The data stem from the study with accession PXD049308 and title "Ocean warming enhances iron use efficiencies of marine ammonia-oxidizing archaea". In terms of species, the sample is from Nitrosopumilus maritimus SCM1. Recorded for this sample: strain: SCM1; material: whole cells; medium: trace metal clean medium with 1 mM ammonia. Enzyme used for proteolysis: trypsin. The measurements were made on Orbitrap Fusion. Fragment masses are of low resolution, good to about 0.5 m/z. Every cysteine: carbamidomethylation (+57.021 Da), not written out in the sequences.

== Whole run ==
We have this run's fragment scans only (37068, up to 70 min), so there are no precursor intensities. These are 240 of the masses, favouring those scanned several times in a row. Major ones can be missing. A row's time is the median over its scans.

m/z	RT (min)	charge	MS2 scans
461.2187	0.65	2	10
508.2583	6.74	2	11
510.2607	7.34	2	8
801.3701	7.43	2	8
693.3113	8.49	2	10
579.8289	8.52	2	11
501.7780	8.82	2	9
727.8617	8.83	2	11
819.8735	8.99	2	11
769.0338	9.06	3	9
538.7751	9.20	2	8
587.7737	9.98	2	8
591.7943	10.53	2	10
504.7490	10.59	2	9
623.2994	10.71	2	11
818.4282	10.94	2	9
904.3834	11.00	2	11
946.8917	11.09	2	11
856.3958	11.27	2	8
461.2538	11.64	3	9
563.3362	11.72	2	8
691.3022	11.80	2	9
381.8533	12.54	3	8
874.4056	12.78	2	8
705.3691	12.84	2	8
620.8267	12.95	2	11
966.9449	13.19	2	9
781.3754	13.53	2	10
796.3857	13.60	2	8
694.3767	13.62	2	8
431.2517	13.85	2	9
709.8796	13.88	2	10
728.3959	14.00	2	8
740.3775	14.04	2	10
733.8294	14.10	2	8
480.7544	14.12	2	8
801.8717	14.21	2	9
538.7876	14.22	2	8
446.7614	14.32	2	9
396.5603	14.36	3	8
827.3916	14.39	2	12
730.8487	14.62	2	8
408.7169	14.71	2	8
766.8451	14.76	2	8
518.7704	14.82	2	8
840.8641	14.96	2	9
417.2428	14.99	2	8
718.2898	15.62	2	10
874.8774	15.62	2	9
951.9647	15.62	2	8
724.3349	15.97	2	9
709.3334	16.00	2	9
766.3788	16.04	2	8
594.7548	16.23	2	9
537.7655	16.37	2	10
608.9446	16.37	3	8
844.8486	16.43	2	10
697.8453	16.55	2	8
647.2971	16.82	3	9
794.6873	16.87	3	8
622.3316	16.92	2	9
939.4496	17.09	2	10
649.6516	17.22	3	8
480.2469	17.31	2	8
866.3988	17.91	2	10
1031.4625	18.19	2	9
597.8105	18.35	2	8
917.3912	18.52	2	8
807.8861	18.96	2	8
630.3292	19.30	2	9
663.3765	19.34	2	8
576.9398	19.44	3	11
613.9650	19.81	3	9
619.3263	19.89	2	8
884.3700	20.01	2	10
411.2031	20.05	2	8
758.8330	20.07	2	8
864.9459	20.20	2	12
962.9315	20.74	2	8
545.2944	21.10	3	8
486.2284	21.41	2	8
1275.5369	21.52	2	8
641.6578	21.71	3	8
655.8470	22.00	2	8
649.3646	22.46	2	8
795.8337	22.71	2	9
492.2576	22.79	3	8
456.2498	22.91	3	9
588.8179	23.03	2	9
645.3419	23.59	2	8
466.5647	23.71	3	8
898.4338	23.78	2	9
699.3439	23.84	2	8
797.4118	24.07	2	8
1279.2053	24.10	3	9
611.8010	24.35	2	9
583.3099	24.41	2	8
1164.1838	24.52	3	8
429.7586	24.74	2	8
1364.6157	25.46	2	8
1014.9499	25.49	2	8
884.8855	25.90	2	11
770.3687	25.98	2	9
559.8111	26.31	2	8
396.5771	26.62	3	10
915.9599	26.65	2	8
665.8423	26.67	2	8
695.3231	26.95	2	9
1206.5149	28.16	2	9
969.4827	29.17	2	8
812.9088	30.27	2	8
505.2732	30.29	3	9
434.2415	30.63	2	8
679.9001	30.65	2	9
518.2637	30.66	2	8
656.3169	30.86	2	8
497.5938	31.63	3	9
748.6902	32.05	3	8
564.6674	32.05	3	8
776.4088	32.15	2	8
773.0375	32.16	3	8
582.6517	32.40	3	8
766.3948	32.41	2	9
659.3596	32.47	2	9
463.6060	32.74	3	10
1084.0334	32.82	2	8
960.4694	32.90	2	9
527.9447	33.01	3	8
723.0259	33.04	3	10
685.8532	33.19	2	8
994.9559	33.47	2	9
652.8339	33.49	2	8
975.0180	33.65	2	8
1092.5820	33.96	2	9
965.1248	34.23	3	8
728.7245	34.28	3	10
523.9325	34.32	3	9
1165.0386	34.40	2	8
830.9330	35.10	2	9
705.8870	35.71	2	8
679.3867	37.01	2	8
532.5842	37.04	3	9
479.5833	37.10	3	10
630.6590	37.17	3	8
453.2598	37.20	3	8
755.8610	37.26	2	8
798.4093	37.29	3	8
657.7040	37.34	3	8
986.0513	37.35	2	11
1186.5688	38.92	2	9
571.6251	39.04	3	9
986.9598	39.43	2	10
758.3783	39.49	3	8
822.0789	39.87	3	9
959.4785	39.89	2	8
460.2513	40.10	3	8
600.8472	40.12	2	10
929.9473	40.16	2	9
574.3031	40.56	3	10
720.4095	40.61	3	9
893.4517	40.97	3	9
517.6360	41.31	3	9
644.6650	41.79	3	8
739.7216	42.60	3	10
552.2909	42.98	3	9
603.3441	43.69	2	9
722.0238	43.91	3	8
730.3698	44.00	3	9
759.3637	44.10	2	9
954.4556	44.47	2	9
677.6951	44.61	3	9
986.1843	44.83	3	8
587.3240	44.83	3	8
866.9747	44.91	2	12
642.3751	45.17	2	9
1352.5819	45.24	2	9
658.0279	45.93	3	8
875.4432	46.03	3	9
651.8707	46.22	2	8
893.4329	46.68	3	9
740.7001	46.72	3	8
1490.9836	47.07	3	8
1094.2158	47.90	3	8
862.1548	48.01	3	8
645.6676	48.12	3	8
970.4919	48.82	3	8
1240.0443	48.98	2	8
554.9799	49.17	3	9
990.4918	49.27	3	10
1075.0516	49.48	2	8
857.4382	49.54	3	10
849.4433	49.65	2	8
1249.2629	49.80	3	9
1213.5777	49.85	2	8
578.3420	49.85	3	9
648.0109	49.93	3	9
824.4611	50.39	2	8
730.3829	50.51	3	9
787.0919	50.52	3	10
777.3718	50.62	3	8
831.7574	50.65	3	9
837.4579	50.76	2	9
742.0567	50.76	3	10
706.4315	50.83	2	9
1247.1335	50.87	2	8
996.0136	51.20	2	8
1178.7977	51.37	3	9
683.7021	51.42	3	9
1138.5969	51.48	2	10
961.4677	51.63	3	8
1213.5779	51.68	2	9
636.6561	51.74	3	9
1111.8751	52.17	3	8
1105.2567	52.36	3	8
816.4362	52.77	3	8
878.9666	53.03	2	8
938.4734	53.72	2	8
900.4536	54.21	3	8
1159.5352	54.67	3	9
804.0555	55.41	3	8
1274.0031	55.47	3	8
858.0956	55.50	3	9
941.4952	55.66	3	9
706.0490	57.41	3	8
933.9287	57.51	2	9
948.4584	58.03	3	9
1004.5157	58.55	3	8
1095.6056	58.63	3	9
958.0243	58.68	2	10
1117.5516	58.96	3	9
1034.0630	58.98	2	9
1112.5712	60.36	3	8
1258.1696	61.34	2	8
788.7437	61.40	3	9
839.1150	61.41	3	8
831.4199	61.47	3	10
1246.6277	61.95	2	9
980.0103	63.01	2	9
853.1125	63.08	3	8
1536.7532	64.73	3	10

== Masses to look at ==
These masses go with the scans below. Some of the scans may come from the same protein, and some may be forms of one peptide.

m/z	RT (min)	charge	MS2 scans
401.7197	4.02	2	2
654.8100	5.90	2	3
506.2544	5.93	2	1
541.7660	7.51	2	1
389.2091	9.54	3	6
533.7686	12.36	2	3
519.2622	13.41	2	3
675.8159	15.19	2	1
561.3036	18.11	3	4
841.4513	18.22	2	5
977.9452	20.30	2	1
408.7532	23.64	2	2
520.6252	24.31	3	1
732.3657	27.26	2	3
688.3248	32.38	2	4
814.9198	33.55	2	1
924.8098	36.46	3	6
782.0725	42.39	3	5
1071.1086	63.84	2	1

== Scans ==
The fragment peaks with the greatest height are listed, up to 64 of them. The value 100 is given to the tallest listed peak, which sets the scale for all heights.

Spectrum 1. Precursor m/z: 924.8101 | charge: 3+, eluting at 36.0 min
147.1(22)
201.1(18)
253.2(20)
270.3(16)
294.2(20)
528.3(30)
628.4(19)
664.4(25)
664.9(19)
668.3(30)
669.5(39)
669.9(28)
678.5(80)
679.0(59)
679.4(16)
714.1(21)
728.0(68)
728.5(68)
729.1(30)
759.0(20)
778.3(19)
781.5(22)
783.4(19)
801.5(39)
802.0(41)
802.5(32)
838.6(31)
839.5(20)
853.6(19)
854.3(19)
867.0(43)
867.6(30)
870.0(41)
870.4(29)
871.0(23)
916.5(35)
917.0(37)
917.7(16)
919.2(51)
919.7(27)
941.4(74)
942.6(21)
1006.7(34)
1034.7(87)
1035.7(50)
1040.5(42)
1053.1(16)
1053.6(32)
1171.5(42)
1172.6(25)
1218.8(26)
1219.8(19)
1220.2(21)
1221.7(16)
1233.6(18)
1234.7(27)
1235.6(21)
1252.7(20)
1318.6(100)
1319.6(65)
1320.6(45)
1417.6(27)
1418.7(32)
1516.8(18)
Peak assignments:
147.1: y1+
253.2: b2-NH3+
270.3: b2+
664.9: y19+++
668.3: y6+
669.5: b13-H2O++
678.5: b13++
728.0: b14++
778.3: y14++
781.5: b7+
783.4: y7+
801.5: b15++
838.6: b8+
839.5: b8+ isotope
854.3: y8+
867.0: b16++
870.0: y16++
917.0: b17++
919.2: parent-H2O+++
919.7: y17++
941.4: y9+
942.6: y9+ isotope
1006.7: a10+
1034.7: b10+
1035.7: b10+ isotope
1040.5: y10+
1053.1: b20++ or y20++
1171.5: y11+
1172.6: y11+ isotope
1218.8: b12+
1318.6: y12+
1319.6: y12+ isotope
1417.6: y13+
Candidates:
#1 LRPVTTIGPVPSHVFMVSADMSDSTK 0.99

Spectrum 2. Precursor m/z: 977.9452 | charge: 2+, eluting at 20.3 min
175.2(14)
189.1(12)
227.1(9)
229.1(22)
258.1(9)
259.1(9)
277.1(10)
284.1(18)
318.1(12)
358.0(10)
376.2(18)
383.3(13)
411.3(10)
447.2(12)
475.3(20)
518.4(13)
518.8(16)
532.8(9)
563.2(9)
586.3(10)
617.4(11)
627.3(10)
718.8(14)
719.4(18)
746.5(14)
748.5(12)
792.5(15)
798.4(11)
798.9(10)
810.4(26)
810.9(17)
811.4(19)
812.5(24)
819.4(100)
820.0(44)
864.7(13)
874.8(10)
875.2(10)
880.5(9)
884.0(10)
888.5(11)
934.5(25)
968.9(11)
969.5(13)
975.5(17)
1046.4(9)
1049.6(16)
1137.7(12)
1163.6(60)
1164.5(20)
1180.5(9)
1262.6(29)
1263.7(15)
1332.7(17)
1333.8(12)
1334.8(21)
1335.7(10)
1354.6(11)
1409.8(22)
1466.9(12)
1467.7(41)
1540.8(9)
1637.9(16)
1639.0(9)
Peak assignments:
189.1: b2+
284.1: y2+
318.1: b3+
383.3: y3+
518.4: a5+
748.5: y6+
792.5: b7+
819.4: y14++
884.0: y15++
888.5: b8-H2O+
934.5: y8+
968.9: parent-H2O++
1049.6: y9+
1163.6: y10+
1164.5: y10+ isotope
1262.6: y11+
1263.7: y11+ isotope
1409.8: y12+
1540.8: y13+
1637.9: y14+
1639.0: y14+ isotope
Candidates:
#1 GMEPMFVNDGEEHVVHK 0.99

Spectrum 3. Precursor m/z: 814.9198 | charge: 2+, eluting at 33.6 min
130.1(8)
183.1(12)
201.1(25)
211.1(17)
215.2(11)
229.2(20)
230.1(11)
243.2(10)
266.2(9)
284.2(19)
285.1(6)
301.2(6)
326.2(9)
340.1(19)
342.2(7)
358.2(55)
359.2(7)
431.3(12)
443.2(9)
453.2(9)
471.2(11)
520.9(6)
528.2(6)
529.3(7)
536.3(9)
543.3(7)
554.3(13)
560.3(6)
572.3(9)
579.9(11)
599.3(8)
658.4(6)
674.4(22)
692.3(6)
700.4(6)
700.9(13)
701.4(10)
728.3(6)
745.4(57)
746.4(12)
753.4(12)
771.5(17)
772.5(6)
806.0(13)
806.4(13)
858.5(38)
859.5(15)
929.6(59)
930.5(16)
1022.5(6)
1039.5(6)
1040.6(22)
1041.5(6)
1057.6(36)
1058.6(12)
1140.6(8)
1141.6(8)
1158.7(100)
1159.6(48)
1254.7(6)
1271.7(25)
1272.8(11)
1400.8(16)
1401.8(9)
Peak assignments:
130.1: y1-NH3+
201.1: a2+
211.1: b2-H2O+
229.2: b2+
266.2: y2-H2O+
284.2: y2+
340.1: b3-H2O+
358.2: b3+
359.2: b3+ isotope
431.3: y3+
453.2: b4-H2O+
471.2: b4+
529.3: y9++
543.3: y4-NH3+
554.3: b5-H2O+
560.3: y4+
572.3: b5+
579.9: y10++
674.4: y5+
700.4: b6+
700.9: y12++
728.3: y6-NH3+
745.4: y6+
746.4: y6+ isotope
753.4: b7-H2O+
771.5: b7+
772.5: b7+ isotope
806.0: parent-H2O++
858.5: y7+
859.5: y7+ isotope
929.6: y8+
930.5: y8+ isotope
1039.5: y9-H2O+
1040.6: y9-NH3+
1041.5: y9-NH3+ isotope
1057.6: y9+
1058.6: y9+ isotope
1140.6: y10-H2O+
1141.6: y10-NH3+
1158.7: y10+
1159.6: y10+ isotope
1254.7: y11-NH3+
1271.7: y11+
1272.8: y11+ isotope
1400.8: y12+
1401.8: y12+ isotope
Candidates:
#1 EVEITQAIANEFHK 0.99

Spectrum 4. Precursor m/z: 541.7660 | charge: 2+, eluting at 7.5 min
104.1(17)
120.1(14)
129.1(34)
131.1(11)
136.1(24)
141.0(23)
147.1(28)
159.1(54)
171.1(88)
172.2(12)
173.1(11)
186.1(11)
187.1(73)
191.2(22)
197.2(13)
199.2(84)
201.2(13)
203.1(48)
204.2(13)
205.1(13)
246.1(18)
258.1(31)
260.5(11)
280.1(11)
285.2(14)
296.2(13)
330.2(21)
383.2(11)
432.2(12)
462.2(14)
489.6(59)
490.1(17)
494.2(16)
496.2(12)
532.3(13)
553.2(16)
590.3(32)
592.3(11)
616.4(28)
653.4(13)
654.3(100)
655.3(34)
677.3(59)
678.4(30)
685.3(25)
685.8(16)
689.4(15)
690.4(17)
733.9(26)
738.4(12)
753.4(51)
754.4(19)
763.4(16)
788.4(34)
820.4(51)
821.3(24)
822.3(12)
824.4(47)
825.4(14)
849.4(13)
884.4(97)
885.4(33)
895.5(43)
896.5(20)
Peak assignments:
104.1: imm M
129.1: y1-H2O+
147.1: y1+
171.1: a2+
199.2: b2+
330.2: b3+
496.2: y4+
553.2: y5+
654.3: y6+
655.3: y6+ isotope
753.4: y7+
754.4: y7+ isotope
849.4: b8+
884.4: y8+
885.4: y8+ isotope
Candidates:
#1 VVMVTGDM[Oxidation]SK 0.99

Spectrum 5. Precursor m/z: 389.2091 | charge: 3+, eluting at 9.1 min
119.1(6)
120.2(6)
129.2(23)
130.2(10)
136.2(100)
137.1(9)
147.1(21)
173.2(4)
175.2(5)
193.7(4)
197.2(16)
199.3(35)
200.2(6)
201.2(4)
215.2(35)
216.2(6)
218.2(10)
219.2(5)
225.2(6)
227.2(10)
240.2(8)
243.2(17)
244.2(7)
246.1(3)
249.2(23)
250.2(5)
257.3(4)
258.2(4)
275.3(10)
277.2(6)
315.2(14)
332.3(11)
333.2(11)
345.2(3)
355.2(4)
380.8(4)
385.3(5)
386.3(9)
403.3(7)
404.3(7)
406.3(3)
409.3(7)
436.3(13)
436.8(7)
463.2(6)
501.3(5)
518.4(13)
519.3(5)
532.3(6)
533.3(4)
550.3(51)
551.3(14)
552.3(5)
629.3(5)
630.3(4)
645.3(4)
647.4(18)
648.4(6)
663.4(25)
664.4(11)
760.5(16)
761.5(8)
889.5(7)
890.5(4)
Peak assignments:
129.2: y1-H2O+
136.2: imm Y
147.1: y1+
249.2: a2+
257.3: y2-H2O+
275.3: y2+
277.2: b2+
315.2: y5-H2O++
380.8: y6++
385.3: y3-H2O+
386.3: y3-NH3+
403.3: y3+
406.3: b3+
436.3: y7-H2O++
518.4: y4+
629.3: y5-H2O+
647.4: y5+
760.5: y6+
761.5: y6+ isotope
889.5: y7+
890.5: y7+ isotope
Candidates:
#1 YLELEDQKK 0.99

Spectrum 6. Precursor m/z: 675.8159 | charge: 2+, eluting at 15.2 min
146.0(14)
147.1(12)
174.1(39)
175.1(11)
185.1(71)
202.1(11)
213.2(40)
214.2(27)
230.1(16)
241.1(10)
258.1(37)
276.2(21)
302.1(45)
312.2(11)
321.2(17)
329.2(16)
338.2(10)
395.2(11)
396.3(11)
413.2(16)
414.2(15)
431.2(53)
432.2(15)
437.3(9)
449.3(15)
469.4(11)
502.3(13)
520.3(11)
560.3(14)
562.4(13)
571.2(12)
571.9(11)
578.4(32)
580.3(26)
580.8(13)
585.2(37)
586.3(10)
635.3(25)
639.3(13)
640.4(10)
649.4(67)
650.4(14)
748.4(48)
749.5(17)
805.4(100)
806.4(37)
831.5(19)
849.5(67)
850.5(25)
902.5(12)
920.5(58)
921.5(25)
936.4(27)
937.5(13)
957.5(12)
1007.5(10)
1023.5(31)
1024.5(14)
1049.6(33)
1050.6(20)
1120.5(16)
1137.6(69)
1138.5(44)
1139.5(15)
Peak assignments:
146.0: a1+
174.1: b1+
302.1: b2+
321.2: y3+
413.2: b3-H2O+
431.2: b3+
449.3: y4+
502.3: b4+
560.3: y5-H2O+
578.4: y5+
585.2: b5-H2O+
649.4: y6+
650.4: y6+ isotope
748.4: y7+
749.5: y7+ isotope
831.5: y8-H2O+
849.5: y8+
850.5: y8+ isotope
902.5: b8+
920.5: y9+
921.5: y9+ isotope
1049.6: y10+
1050.6: y10+ isotope
Candidates:
#1 [Acetyl]-MQEATVAEQSSK 0.99

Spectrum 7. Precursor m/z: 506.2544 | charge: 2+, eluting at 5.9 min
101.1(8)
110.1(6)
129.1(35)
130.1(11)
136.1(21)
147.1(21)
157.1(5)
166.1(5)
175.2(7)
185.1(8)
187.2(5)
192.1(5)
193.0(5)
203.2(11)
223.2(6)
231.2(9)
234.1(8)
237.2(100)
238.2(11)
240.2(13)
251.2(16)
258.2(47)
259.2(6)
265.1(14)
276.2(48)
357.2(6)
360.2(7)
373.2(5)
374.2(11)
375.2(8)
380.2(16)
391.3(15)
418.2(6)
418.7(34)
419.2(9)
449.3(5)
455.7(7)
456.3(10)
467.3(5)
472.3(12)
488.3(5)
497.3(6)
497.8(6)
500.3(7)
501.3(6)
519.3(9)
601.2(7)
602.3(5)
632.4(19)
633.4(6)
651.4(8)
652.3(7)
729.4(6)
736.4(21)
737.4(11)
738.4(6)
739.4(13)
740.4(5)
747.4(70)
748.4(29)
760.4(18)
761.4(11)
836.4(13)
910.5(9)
Peak assignments:
129.1: y1-H2O+
136.1: imm Y
147.1: y1+
237.2: a2+
251.2: y4-H2O++
258.2: y2-H2O+
265.1: b2+
276.2: y2+
373.2: y3-H2O+
374.2: y3-NH3+ or y6++
380.2: b3+
391.3: y3+
455.7: y7++
497.3: parent-H2O++
519.3: y4+
632.4: y5+
633.4: y5+ isotope
729.4: y6-H2O+
736.4: b6+
737.4: b6+ isotope
747.4: y6+
748.4: y6+ isotope
910.5: y7+
Candidates:
#1 TYDLKDEK 0.99

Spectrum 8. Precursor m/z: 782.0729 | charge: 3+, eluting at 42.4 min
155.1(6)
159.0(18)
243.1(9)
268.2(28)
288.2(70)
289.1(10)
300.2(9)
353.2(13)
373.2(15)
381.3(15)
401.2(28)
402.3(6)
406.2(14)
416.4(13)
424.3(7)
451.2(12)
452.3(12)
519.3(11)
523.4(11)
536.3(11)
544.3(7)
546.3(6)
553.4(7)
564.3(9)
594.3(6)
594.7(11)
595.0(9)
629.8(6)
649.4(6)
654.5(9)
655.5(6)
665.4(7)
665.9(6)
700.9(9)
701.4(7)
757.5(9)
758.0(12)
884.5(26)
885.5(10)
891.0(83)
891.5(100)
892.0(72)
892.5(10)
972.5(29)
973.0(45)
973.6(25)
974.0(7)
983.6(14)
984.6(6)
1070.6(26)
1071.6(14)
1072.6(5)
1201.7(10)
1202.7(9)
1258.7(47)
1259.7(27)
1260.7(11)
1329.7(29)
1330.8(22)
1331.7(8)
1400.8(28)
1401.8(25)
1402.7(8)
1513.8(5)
Peak assignments:
159.0: b2+
288.2: b3+
373.2: a4+
401.2: b4+
402.3: b4+ isotope
416.4: y4+
546.3: b5-H2O+
553.4: y5+
564.3: b5+
594.7: y18+++
629.8: y12++
654.5: y6+
665.4: y13++
700.9: y14++
757.5: y15++
884.5: y8+
885.5: y8+ isotope
891.0: y18++
972.5: y19++
983.6: y9+
1070.6: y10+
1071.6: y10+ isotope
1201.7: y11+
1202.7: y11+ isotope
1258.7: y12+
1259.7: y12+ isotope
1329.7: y13+
1330.8: y13+ isotope
1400.8: y14+
1401.8: y14+ isotope
1513.8: y15+
Candidates:
#1 TGEIYPGLIAAGMSVTETHGLAR 0.99

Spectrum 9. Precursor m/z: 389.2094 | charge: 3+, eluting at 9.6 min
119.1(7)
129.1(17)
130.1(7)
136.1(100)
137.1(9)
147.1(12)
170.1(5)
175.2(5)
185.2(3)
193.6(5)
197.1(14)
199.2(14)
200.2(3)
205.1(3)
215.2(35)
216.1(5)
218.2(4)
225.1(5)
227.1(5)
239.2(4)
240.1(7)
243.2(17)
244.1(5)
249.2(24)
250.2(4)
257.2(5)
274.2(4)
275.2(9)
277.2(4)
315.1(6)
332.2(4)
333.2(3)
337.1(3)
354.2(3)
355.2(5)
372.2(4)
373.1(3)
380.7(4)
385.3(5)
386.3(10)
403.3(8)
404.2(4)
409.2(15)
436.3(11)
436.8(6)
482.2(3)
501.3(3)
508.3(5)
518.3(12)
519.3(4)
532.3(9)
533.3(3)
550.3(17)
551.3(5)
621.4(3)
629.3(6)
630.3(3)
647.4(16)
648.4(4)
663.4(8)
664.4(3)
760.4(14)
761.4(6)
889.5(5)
The same precursor as scan 5 and at about the same time. Recurring here: that scan's y1+, y2+, y3+, y4+, y5+, y6+, y6++ and y7+.
Peak assignments:
129.1: y1-H2O+
136.1: imm Y
147.1: y1+
249.2: a2+
257.2: y2-H2O+
275.2: y2+
277.2: b2+
380.7: y6++
385.3: y3-H2O+
386.3: y3-NH3+
403.3: y3+
436.3: y7-H2O++
518.3: y4+
629.3: y5-H2O+
647.4: y5+
760.4: y6+
761.4: y6+ isotope
889.5: y7+
Candidates:
#1 YLELEDQKK 0.99

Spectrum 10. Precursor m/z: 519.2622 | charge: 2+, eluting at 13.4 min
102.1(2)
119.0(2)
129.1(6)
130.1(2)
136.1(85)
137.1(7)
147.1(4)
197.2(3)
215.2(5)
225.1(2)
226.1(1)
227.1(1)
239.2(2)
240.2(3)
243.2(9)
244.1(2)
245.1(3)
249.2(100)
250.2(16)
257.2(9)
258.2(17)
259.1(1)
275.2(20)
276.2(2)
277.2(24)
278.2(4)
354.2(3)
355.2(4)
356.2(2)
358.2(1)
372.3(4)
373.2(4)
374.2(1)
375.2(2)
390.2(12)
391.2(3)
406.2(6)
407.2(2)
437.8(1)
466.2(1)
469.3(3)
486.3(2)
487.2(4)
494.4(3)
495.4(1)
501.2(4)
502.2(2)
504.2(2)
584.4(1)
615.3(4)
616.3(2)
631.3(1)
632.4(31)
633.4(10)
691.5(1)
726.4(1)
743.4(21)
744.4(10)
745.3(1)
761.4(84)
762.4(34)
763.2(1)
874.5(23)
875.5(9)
Relative to scan 5, this peptide measures about 128.10 Da lighter. Recurring here: scan 5's b2+, b3+ and y1+. Shifted by that mass: scan 5's y3+ to 275.2 (y2+ here), y4+ to 390.2 (y3+ here), y6+ to 632.4 (y5+ here), y7+ to 761.4 (y6+ here).
Peak assignments:
129.1: y1-H2O+
147.1: y1+
249.2: a2+
257.2: y2-H2O+
258.2: y2-NH3+
275.2: y2+
277.2: b2+
390.2: y3+
391.2: y3+ isotope
406.2: b3+
407.2: b3+ isotope
615.3: y5-NH3+
632.4: y5+
633.4: y5+ isotope
743.4: y6-H2O+
761.4: y6+
762.4: y6+ isotope
874.5: y7+
875.5: y7+ isotope
Candidates:
#1 YLELEDQK 0.99

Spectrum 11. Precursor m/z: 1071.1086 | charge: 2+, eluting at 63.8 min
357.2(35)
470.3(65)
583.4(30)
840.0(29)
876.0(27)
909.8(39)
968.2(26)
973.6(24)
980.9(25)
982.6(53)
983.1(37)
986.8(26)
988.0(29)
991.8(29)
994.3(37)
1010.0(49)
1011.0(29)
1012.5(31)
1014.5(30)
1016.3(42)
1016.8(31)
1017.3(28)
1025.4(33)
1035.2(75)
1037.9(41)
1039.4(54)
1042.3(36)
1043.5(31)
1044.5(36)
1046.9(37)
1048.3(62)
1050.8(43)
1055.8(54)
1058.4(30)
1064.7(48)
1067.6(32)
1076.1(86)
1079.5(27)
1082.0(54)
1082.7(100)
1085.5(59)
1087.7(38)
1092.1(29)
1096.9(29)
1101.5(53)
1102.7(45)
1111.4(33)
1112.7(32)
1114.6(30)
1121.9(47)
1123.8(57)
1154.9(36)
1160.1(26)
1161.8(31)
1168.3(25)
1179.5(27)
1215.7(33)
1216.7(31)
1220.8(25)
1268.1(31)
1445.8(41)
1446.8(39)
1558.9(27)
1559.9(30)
Peak assignments:
470.3: b4+
583.4: b5+
973.6: y9+
1102.7: y10+
1215.7: y11+
1216.7: y11+ isotope
1445.8: y13+
1446.8: y13+ isotope
1558.9: y14+
1559.9: y14+ isotope
Candidates:
#1 IINEIITELENATSIVIQK 0.90

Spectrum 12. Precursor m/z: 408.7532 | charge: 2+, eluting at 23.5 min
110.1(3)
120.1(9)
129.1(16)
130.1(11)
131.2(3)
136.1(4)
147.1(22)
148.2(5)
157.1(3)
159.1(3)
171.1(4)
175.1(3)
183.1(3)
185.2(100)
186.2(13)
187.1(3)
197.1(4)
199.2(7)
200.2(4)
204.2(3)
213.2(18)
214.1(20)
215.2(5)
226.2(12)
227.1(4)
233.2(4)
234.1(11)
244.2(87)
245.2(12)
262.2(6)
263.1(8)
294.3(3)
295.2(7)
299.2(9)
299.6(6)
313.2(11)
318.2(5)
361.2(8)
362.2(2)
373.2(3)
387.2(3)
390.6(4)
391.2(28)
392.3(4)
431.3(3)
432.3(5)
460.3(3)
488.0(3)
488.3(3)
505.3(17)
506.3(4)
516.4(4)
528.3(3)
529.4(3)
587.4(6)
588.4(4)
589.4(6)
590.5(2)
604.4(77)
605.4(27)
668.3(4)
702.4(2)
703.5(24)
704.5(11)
Peak assignments:
120.1: imm F
129.1: y1-H2O+
147.1: y1+
185.2: a2+
213.2: b2+
226.2: y2-H2O+
244.2: y2+
294.3: b3-H2O+
373.2: y3-H2O+
391.2: y3+
392.3: y3+ isotope
505.3: y4+
506.3: y4+ isotope
604.4: y5+
605.4: y5+ isotope
703.5: y6+
704.5: y6+ isotope
Candidates:
#1 LVVNFPK 0.99

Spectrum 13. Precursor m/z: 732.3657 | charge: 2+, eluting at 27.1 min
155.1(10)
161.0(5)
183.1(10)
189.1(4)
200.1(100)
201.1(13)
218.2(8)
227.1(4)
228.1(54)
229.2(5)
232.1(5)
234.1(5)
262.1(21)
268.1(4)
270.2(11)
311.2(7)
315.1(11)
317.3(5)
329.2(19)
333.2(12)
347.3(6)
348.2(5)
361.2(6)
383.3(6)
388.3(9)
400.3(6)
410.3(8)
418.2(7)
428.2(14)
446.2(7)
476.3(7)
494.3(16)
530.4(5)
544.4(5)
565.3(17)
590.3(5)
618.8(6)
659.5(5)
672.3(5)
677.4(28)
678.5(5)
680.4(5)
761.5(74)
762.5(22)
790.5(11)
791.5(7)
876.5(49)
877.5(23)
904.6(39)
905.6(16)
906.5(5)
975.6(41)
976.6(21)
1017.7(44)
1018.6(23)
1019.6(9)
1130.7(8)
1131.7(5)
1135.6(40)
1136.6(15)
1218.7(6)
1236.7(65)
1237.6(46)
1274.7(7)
Peak assignments:
200.1: a2+
218.2: y2+
228.1: b2+
311.2: b3-H2O+
329.2: b3+
333.2: y6++
347.3: y3+
476.3: y4-H2O+
494.3: y4+
565.3: y5+
618.8: y11++
761.5: y7+
762.5: y7+ isotope
876.5: y8+
877.5: y8+ isotope
975.6: y9+
976.6: y9+ isotope
1135.6: y10+
1136.6: y10+ isotope
1236.7: y11+
1237.6: y11+ isotope
Candidates:
#1 NITCVDPVAFEAK 0.99

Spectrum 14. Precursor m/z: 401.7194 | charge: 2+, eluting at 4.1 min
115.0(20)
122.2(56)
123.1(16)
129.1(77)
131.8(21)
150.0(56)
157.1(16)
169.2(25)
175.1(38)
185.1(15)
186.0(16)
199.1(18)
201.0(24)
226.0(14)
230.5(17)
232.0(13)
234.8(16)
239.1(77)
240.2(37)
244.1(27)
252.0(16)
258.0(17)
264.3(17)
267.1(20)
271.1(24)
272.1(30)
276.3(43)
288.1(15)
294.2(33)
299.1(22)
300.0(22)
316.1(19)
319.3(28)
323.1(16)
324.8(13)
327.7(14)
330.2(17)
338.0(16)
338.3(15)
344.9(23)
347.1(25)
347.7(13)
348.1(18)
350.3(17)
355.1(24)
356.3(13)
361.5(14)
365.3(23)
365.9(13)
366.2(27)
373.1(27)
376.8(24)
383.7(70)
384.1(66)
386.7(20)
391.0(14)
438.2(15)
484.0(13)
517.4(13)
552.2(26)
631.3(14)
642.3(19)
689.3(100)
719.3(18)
Peak assignments:
115.0: a2+
129.1: y1-H2O+
244.1: a3+
272.1: b3+
276.3: y2+
347.1: y3+
438.2: b5-H2O+
Candidates:
#1 AAEIAAEK 0.90

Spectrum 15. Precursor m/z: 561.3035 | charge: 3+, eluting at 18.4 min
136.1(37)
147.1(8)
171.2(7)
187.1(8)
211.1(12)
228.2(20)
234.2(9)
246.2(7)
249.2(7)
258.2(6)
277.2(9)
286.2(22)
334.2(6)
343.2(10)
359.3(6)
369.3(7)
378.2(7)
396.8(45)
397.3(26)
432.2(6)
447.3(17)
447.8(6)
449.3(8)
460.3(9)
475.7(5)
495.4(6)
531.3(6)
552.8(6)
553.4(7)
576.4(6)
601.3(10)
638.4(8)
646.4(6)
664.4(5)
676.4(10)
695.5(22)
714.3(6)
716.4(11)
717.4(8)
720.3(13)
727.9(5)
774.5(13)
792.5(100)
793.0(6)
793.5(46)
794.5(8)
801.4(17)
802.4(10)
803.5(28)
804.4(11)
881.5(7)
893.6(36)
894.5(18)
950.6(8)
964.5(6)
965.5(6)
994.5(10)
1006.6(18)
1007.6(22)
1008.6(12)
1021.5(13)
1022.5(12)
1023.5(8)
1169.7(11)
Peak assignments:
136.1: imm Y
147.1: y1+
211.1: b2-NH3+
228.2: b2+
234.2: y2+
343.2: b3+
396.8: y8++
447.3: y9++
576.4: y11-H2O++
638.4: y6+
676.4: b6+
695.5: y7+
727.9: y14++
774.5: y8-H2O+
792.5: y8+
893.6: y9+
894.5: y9+ isotope
1006.6: y10+
1169.7: y11+
Candidates:
#1 VQDGLYLTPGPHAVSK 0.99

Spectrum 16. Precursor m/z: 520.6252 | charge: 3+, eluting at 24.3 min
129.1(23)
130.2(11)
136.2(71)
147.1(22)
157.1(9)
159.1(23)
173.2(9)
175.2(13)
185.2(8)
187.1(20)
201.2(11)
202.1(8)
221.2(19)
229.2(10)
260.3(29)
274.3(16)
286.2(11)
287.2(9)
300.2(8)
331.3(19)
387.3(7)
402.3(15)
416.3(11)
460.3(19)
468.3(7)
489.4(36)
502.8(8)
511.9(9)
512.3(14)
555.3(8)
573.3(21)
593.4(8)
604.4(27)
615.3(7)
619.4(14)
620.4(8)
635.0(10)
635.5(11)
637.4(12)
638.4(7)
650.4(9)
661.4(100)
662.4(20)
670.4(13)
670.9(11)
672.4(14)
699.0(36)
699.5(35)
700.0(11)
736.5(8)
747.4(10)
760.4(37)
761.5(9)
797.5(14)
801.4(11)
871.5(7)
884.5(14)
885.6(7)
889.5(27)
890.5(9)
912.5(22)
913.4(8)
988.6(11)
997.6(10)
Peak assignments:
129.1: y1-H2O+
136.2: imm Y
147.1: y1+
221.2: b2+
260.3: y2+
593.4: b11++
619.4: y5+
635.0: y11++
661.4: y12-H2O++
670.4: y12++
699.0: y13++
747.4: y6+
884.5: y7+
885.6: y7+ isotope
997.6: y8+
Candidates:
#1 YGASAIIHKPFDIK 0.99

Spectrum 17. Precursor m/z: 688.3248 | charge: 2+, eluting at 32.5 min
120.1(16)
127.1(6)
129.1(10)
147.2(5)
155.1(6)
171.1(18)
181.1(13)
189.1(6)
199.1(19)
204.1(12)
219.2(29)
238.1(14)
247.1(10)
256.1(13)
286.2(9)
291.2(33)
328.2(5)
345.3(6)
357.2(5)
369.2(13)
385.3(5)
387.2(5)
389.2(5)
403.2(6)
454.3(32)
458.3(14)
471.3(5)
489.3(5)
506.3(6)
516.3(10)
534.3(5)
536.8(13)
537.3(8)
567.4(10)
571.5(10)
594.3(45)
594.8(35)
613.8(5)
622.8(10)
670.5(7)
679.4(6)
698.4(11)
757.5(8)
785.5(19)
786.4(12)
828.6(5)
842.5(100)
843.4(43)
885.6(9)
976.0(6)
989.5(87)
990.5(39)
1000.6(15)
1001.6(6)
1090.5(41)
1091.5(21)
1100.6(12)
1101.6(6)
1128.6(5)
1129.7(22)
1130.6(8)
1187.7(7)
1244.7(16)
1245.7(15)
Peak assignments:
120.1: imm F
129.1: y1-H2O+
147.2: y1+
171.1: b2-H2O+
189.1: b2+
204.1: y2+
286.2: b3+
291.2: y3+
369.2: b4-H2O+
387.2: b4+
454.3: y4+
506.3: a5+
516.3: b5-H2O+
534.3: b5+
536.8: y10-H2O++
567.4: y5+
594.3: y11++
613.8: y12-H2O++
622.8: y12++
679.4: parent-H2O++
698.4: y6+
785.5: y7+
786.4: y7+ isotope
842.5: y8+
843.4: y8+ isotope
989.5: y9+
990.5: y9+ isotope
1090.5: y10+
1091.5: y10+ isotope
1187.7: y11+
1244.7: y12+
1245.7: y12+ isotope
Candidates:
#1 MGPTFGSMLYSGK 0.99

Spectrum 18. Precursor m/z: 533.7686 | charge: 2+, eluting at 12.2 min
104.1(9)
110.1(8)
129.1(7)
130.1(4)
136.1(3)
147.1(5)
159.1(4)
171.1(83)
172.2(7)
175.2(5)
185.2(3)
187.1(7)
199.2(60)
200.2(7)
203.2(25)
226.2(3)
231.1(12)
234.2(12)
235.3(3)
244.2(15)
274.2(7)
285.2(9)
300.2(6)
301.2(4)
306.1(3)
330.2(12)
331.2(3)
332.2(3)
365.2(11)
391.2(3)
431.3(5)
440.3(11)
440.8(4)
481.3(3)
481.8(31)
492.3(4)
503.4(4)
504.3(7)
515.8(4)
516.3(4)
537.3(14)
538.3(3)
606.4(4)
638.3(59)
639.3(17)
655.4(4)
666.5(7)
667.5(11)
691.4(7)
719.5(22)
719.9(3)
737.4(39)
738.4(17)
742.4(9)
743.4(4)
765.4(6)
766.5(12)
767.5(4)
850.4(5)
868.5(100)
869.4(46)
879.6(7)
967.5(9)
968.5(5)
Compared with scan 4, the neutral mass is about 15.99 Da lighter. Recurring here: scan 4's b2+, b3+ and y1+. Moved by the same mass: scan 4's y5+ to 537.3, y6+ to 638.3, y7+ to 737.4, y8+ to 868.5.
Peak assignments:
104.1: imm M
129.1: y1-H2O+
147.1: y1+
171.1: a2+
199.2: b2+
234.2: y2+
330.2: b3+
365.2: y3+
537.3: y5+
538.3: y5+ isotope
638.3: y6+
639.3: y6+ isotope
719.5: y7-H2O+
737.4: y7+
738.4: y7+ isotope
850.4: y8-H2O+
868.5: y8+
869.4: y8+ isotope
967.5: y9+
968.5: y9+ isotope
Candidates:
#1 VVMVTGDMSK 0.99

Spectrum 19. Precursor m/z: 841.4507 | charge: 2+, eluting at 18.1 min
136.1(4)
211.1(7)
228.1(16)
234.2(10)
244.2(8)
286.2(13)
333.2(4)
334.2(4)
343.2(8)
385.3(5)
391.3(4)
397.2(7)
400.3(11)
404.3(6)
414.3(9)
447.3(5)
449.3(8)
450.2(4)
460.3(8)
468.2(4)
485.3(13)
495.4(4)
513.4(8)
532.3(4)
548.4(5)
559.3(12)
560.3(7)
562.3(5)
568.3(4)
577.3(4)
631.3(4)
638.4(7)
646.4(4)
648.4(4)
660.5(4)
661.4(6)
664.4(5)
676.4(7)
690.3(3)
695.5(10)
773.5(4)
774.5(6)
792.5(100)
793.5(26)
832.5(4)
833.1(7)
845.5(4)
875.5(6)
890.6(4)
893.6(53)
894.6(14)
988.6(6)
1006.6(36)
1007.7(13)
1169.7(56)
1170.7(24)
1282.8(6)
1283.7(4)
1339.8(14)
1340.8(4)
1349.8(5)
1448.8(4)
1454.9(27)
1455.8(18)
Same neutral mass as scan 15, at another charge and at about the same time. Recurring here: scan 15's y2+, y6+, y7+, y8+, y9+, y9++, y10+ and y11+.
Peak assignments:
136.1: imm Y
211.1: b2-NH3+
228.1: b2+
234.2: y2+
333.2: y3+
343.2: b3+
400.3: b4+
404.3: y4+
447.3: y9++
485.3: a5+
495.4: b5-H2O+
513.4: b5+
638.4: y6+
648.4: a6+
676.4: b6+
695.5: y7+
774.5: y8-H2O+
792.5: y8+
793.5: y8+ isotope
832.5: parent-H2O++
875.5: y9-H2O+
890.6: b8+
893.6: y9+
894.6: y9+ isotope
988.6: y10-H2O+
1006.6: y10+
1007.7: y10+ isotope
1169.7: y11+
1170.7: y11+ isotope
1282.8: y12+
1283.7: y12+ isotope
1339.8: y13+
1340.8: y13+ isotope
1349.8: b13+
1448.8: b14+
1454.9: y14+
1455.8: y14+ isotope
Candidates:
#1 VQDGLYLTPGPHAVSK 0.99

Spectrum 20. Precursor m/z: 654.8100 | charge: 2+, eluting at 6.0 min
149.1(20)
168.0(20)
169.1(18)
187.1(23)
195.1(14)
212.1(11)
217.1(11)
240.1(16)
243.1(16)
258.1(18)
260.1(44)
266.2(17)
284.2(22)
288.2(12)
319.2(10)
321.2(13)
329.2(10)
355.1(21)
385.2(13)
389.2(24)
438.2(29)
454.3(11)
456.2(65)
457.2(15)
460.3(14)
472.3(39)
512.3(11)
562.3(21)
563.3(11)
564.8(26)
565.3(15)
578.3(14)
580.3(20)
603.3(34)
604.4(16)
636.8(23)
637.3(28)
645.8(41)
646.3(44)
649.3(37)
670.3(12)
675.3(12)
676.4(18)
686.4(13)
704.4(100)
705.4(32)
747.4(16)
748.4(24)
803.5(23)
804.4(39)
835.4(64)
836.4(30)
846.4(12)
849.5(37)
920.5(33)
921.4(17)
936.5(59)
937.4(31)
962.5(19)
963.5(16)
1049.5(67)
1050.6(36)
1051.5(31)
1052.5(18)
Compared with scan 6, the neutral mass is about 42.01 Da lighter. The peaks in common include that scan's y3+, y5+, y6+, y7+, y8+, y9+ and y10+. Moved by the same mass: scan 6's b2+ to 260.1, b3+ to 389.2, b4+ to 460.3.
Peak assignments:
217.1: y2-NH3+
243.1: b2-NH3+
260.1: b2+
321.2: y3+
389.2: b3+
460.3: b4+
578.3: y5+
646.3: parent-H2O++
649.3: y6+
748.4: y7+
849.5: y8+
920.5: y9+
921.4: y9+ isotope
1049.5: y10+
1050.6: y10+ isotope
Candidates:
#1 MQEATVAEQSSK 0.99

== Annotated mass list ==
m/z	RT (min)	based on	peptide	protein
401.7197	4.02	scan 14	AAEIAAEK	thi4
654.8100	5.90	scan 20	MQEATVAEQSSK	thi4
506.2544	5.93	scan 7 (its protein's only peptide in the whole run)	TYDLKDEK	Uncharacterized protein (A9A1Y5) (rests on one peptide)
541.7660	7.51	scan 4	VVMVTGDM[Oxidation]SK	Response regulator receiver protein (A9A175)
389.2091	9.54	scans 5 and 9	YLELEDQKK	Phosphonate ABC transporter, periplasmic phosphonate-binding protein (A9A1D6)
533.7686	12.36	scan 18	VVMVTGDMSK	Response regulator receiver protein (A9A175)
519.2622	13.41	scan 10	YLELEDQK	Phosphonate ABC transporter, periplasmic phosphonate-binding protein (A9A1D6)
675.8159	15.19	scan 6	[Acetyl]-MQEATVAEQSSK	thi4
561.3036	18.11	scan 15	VQDGLYLTPGPHAVSK	thi4
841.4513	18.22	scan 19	VQDGLYLTPGPHAVSK	thi4
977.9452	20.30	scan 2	GMEPMFVNDGEEHVVHK	thi4
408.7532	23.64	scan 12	LVVNFPK	Uncharacterized protein (A9A179)
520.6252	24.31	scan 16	YGASAIIHKPFDIK	Response regulator receiver protein (A9A175)
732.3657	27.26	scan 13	NITCVDPVAFEAK	thi4
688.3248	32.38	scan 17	MGPTFGSMLYSGK	thi4
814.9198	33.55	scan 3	EVEITQAIANEFHK	thi4
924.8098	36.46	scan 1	LRPVTTIGPVPSHVFMVSADMSDSTK	Phosphonate ABC transporter, periplasmic phosphonate-binding protein (A9A1D6)
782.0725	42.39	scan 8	TGEIYPGLIAAGMSVTETHGLAR	thi4
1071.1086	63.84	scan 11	IINEIITELENATSIVIQK	Response regulator receiver protein (A9A175)

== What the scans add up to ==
- Scans 1, 5, 9 and 10: 3 peptides of Phosphonate ABC transporter, periplasmic phosphonate-binding protein (Nmar_0875, A9A1D6). These scans cover residues 266-300 of its 362 residues.
- Scans 2, 3, 6, 8, 13, 14, 15, 17, 19 and 20: 8 peptides of Thiamine thiazole synthase (thi4, A9A485). These scans cover residues 1-12, 19-32, 108-123, 167-179, 205-257 and 259-266 of its 272 residues.
- Scans 4, 11, 16 and 18: 3 peptides of Response regulator receiver protein (Nmar_0465, A9A175). These scans cover residues 77-86 and 95-127 of its 128 residues.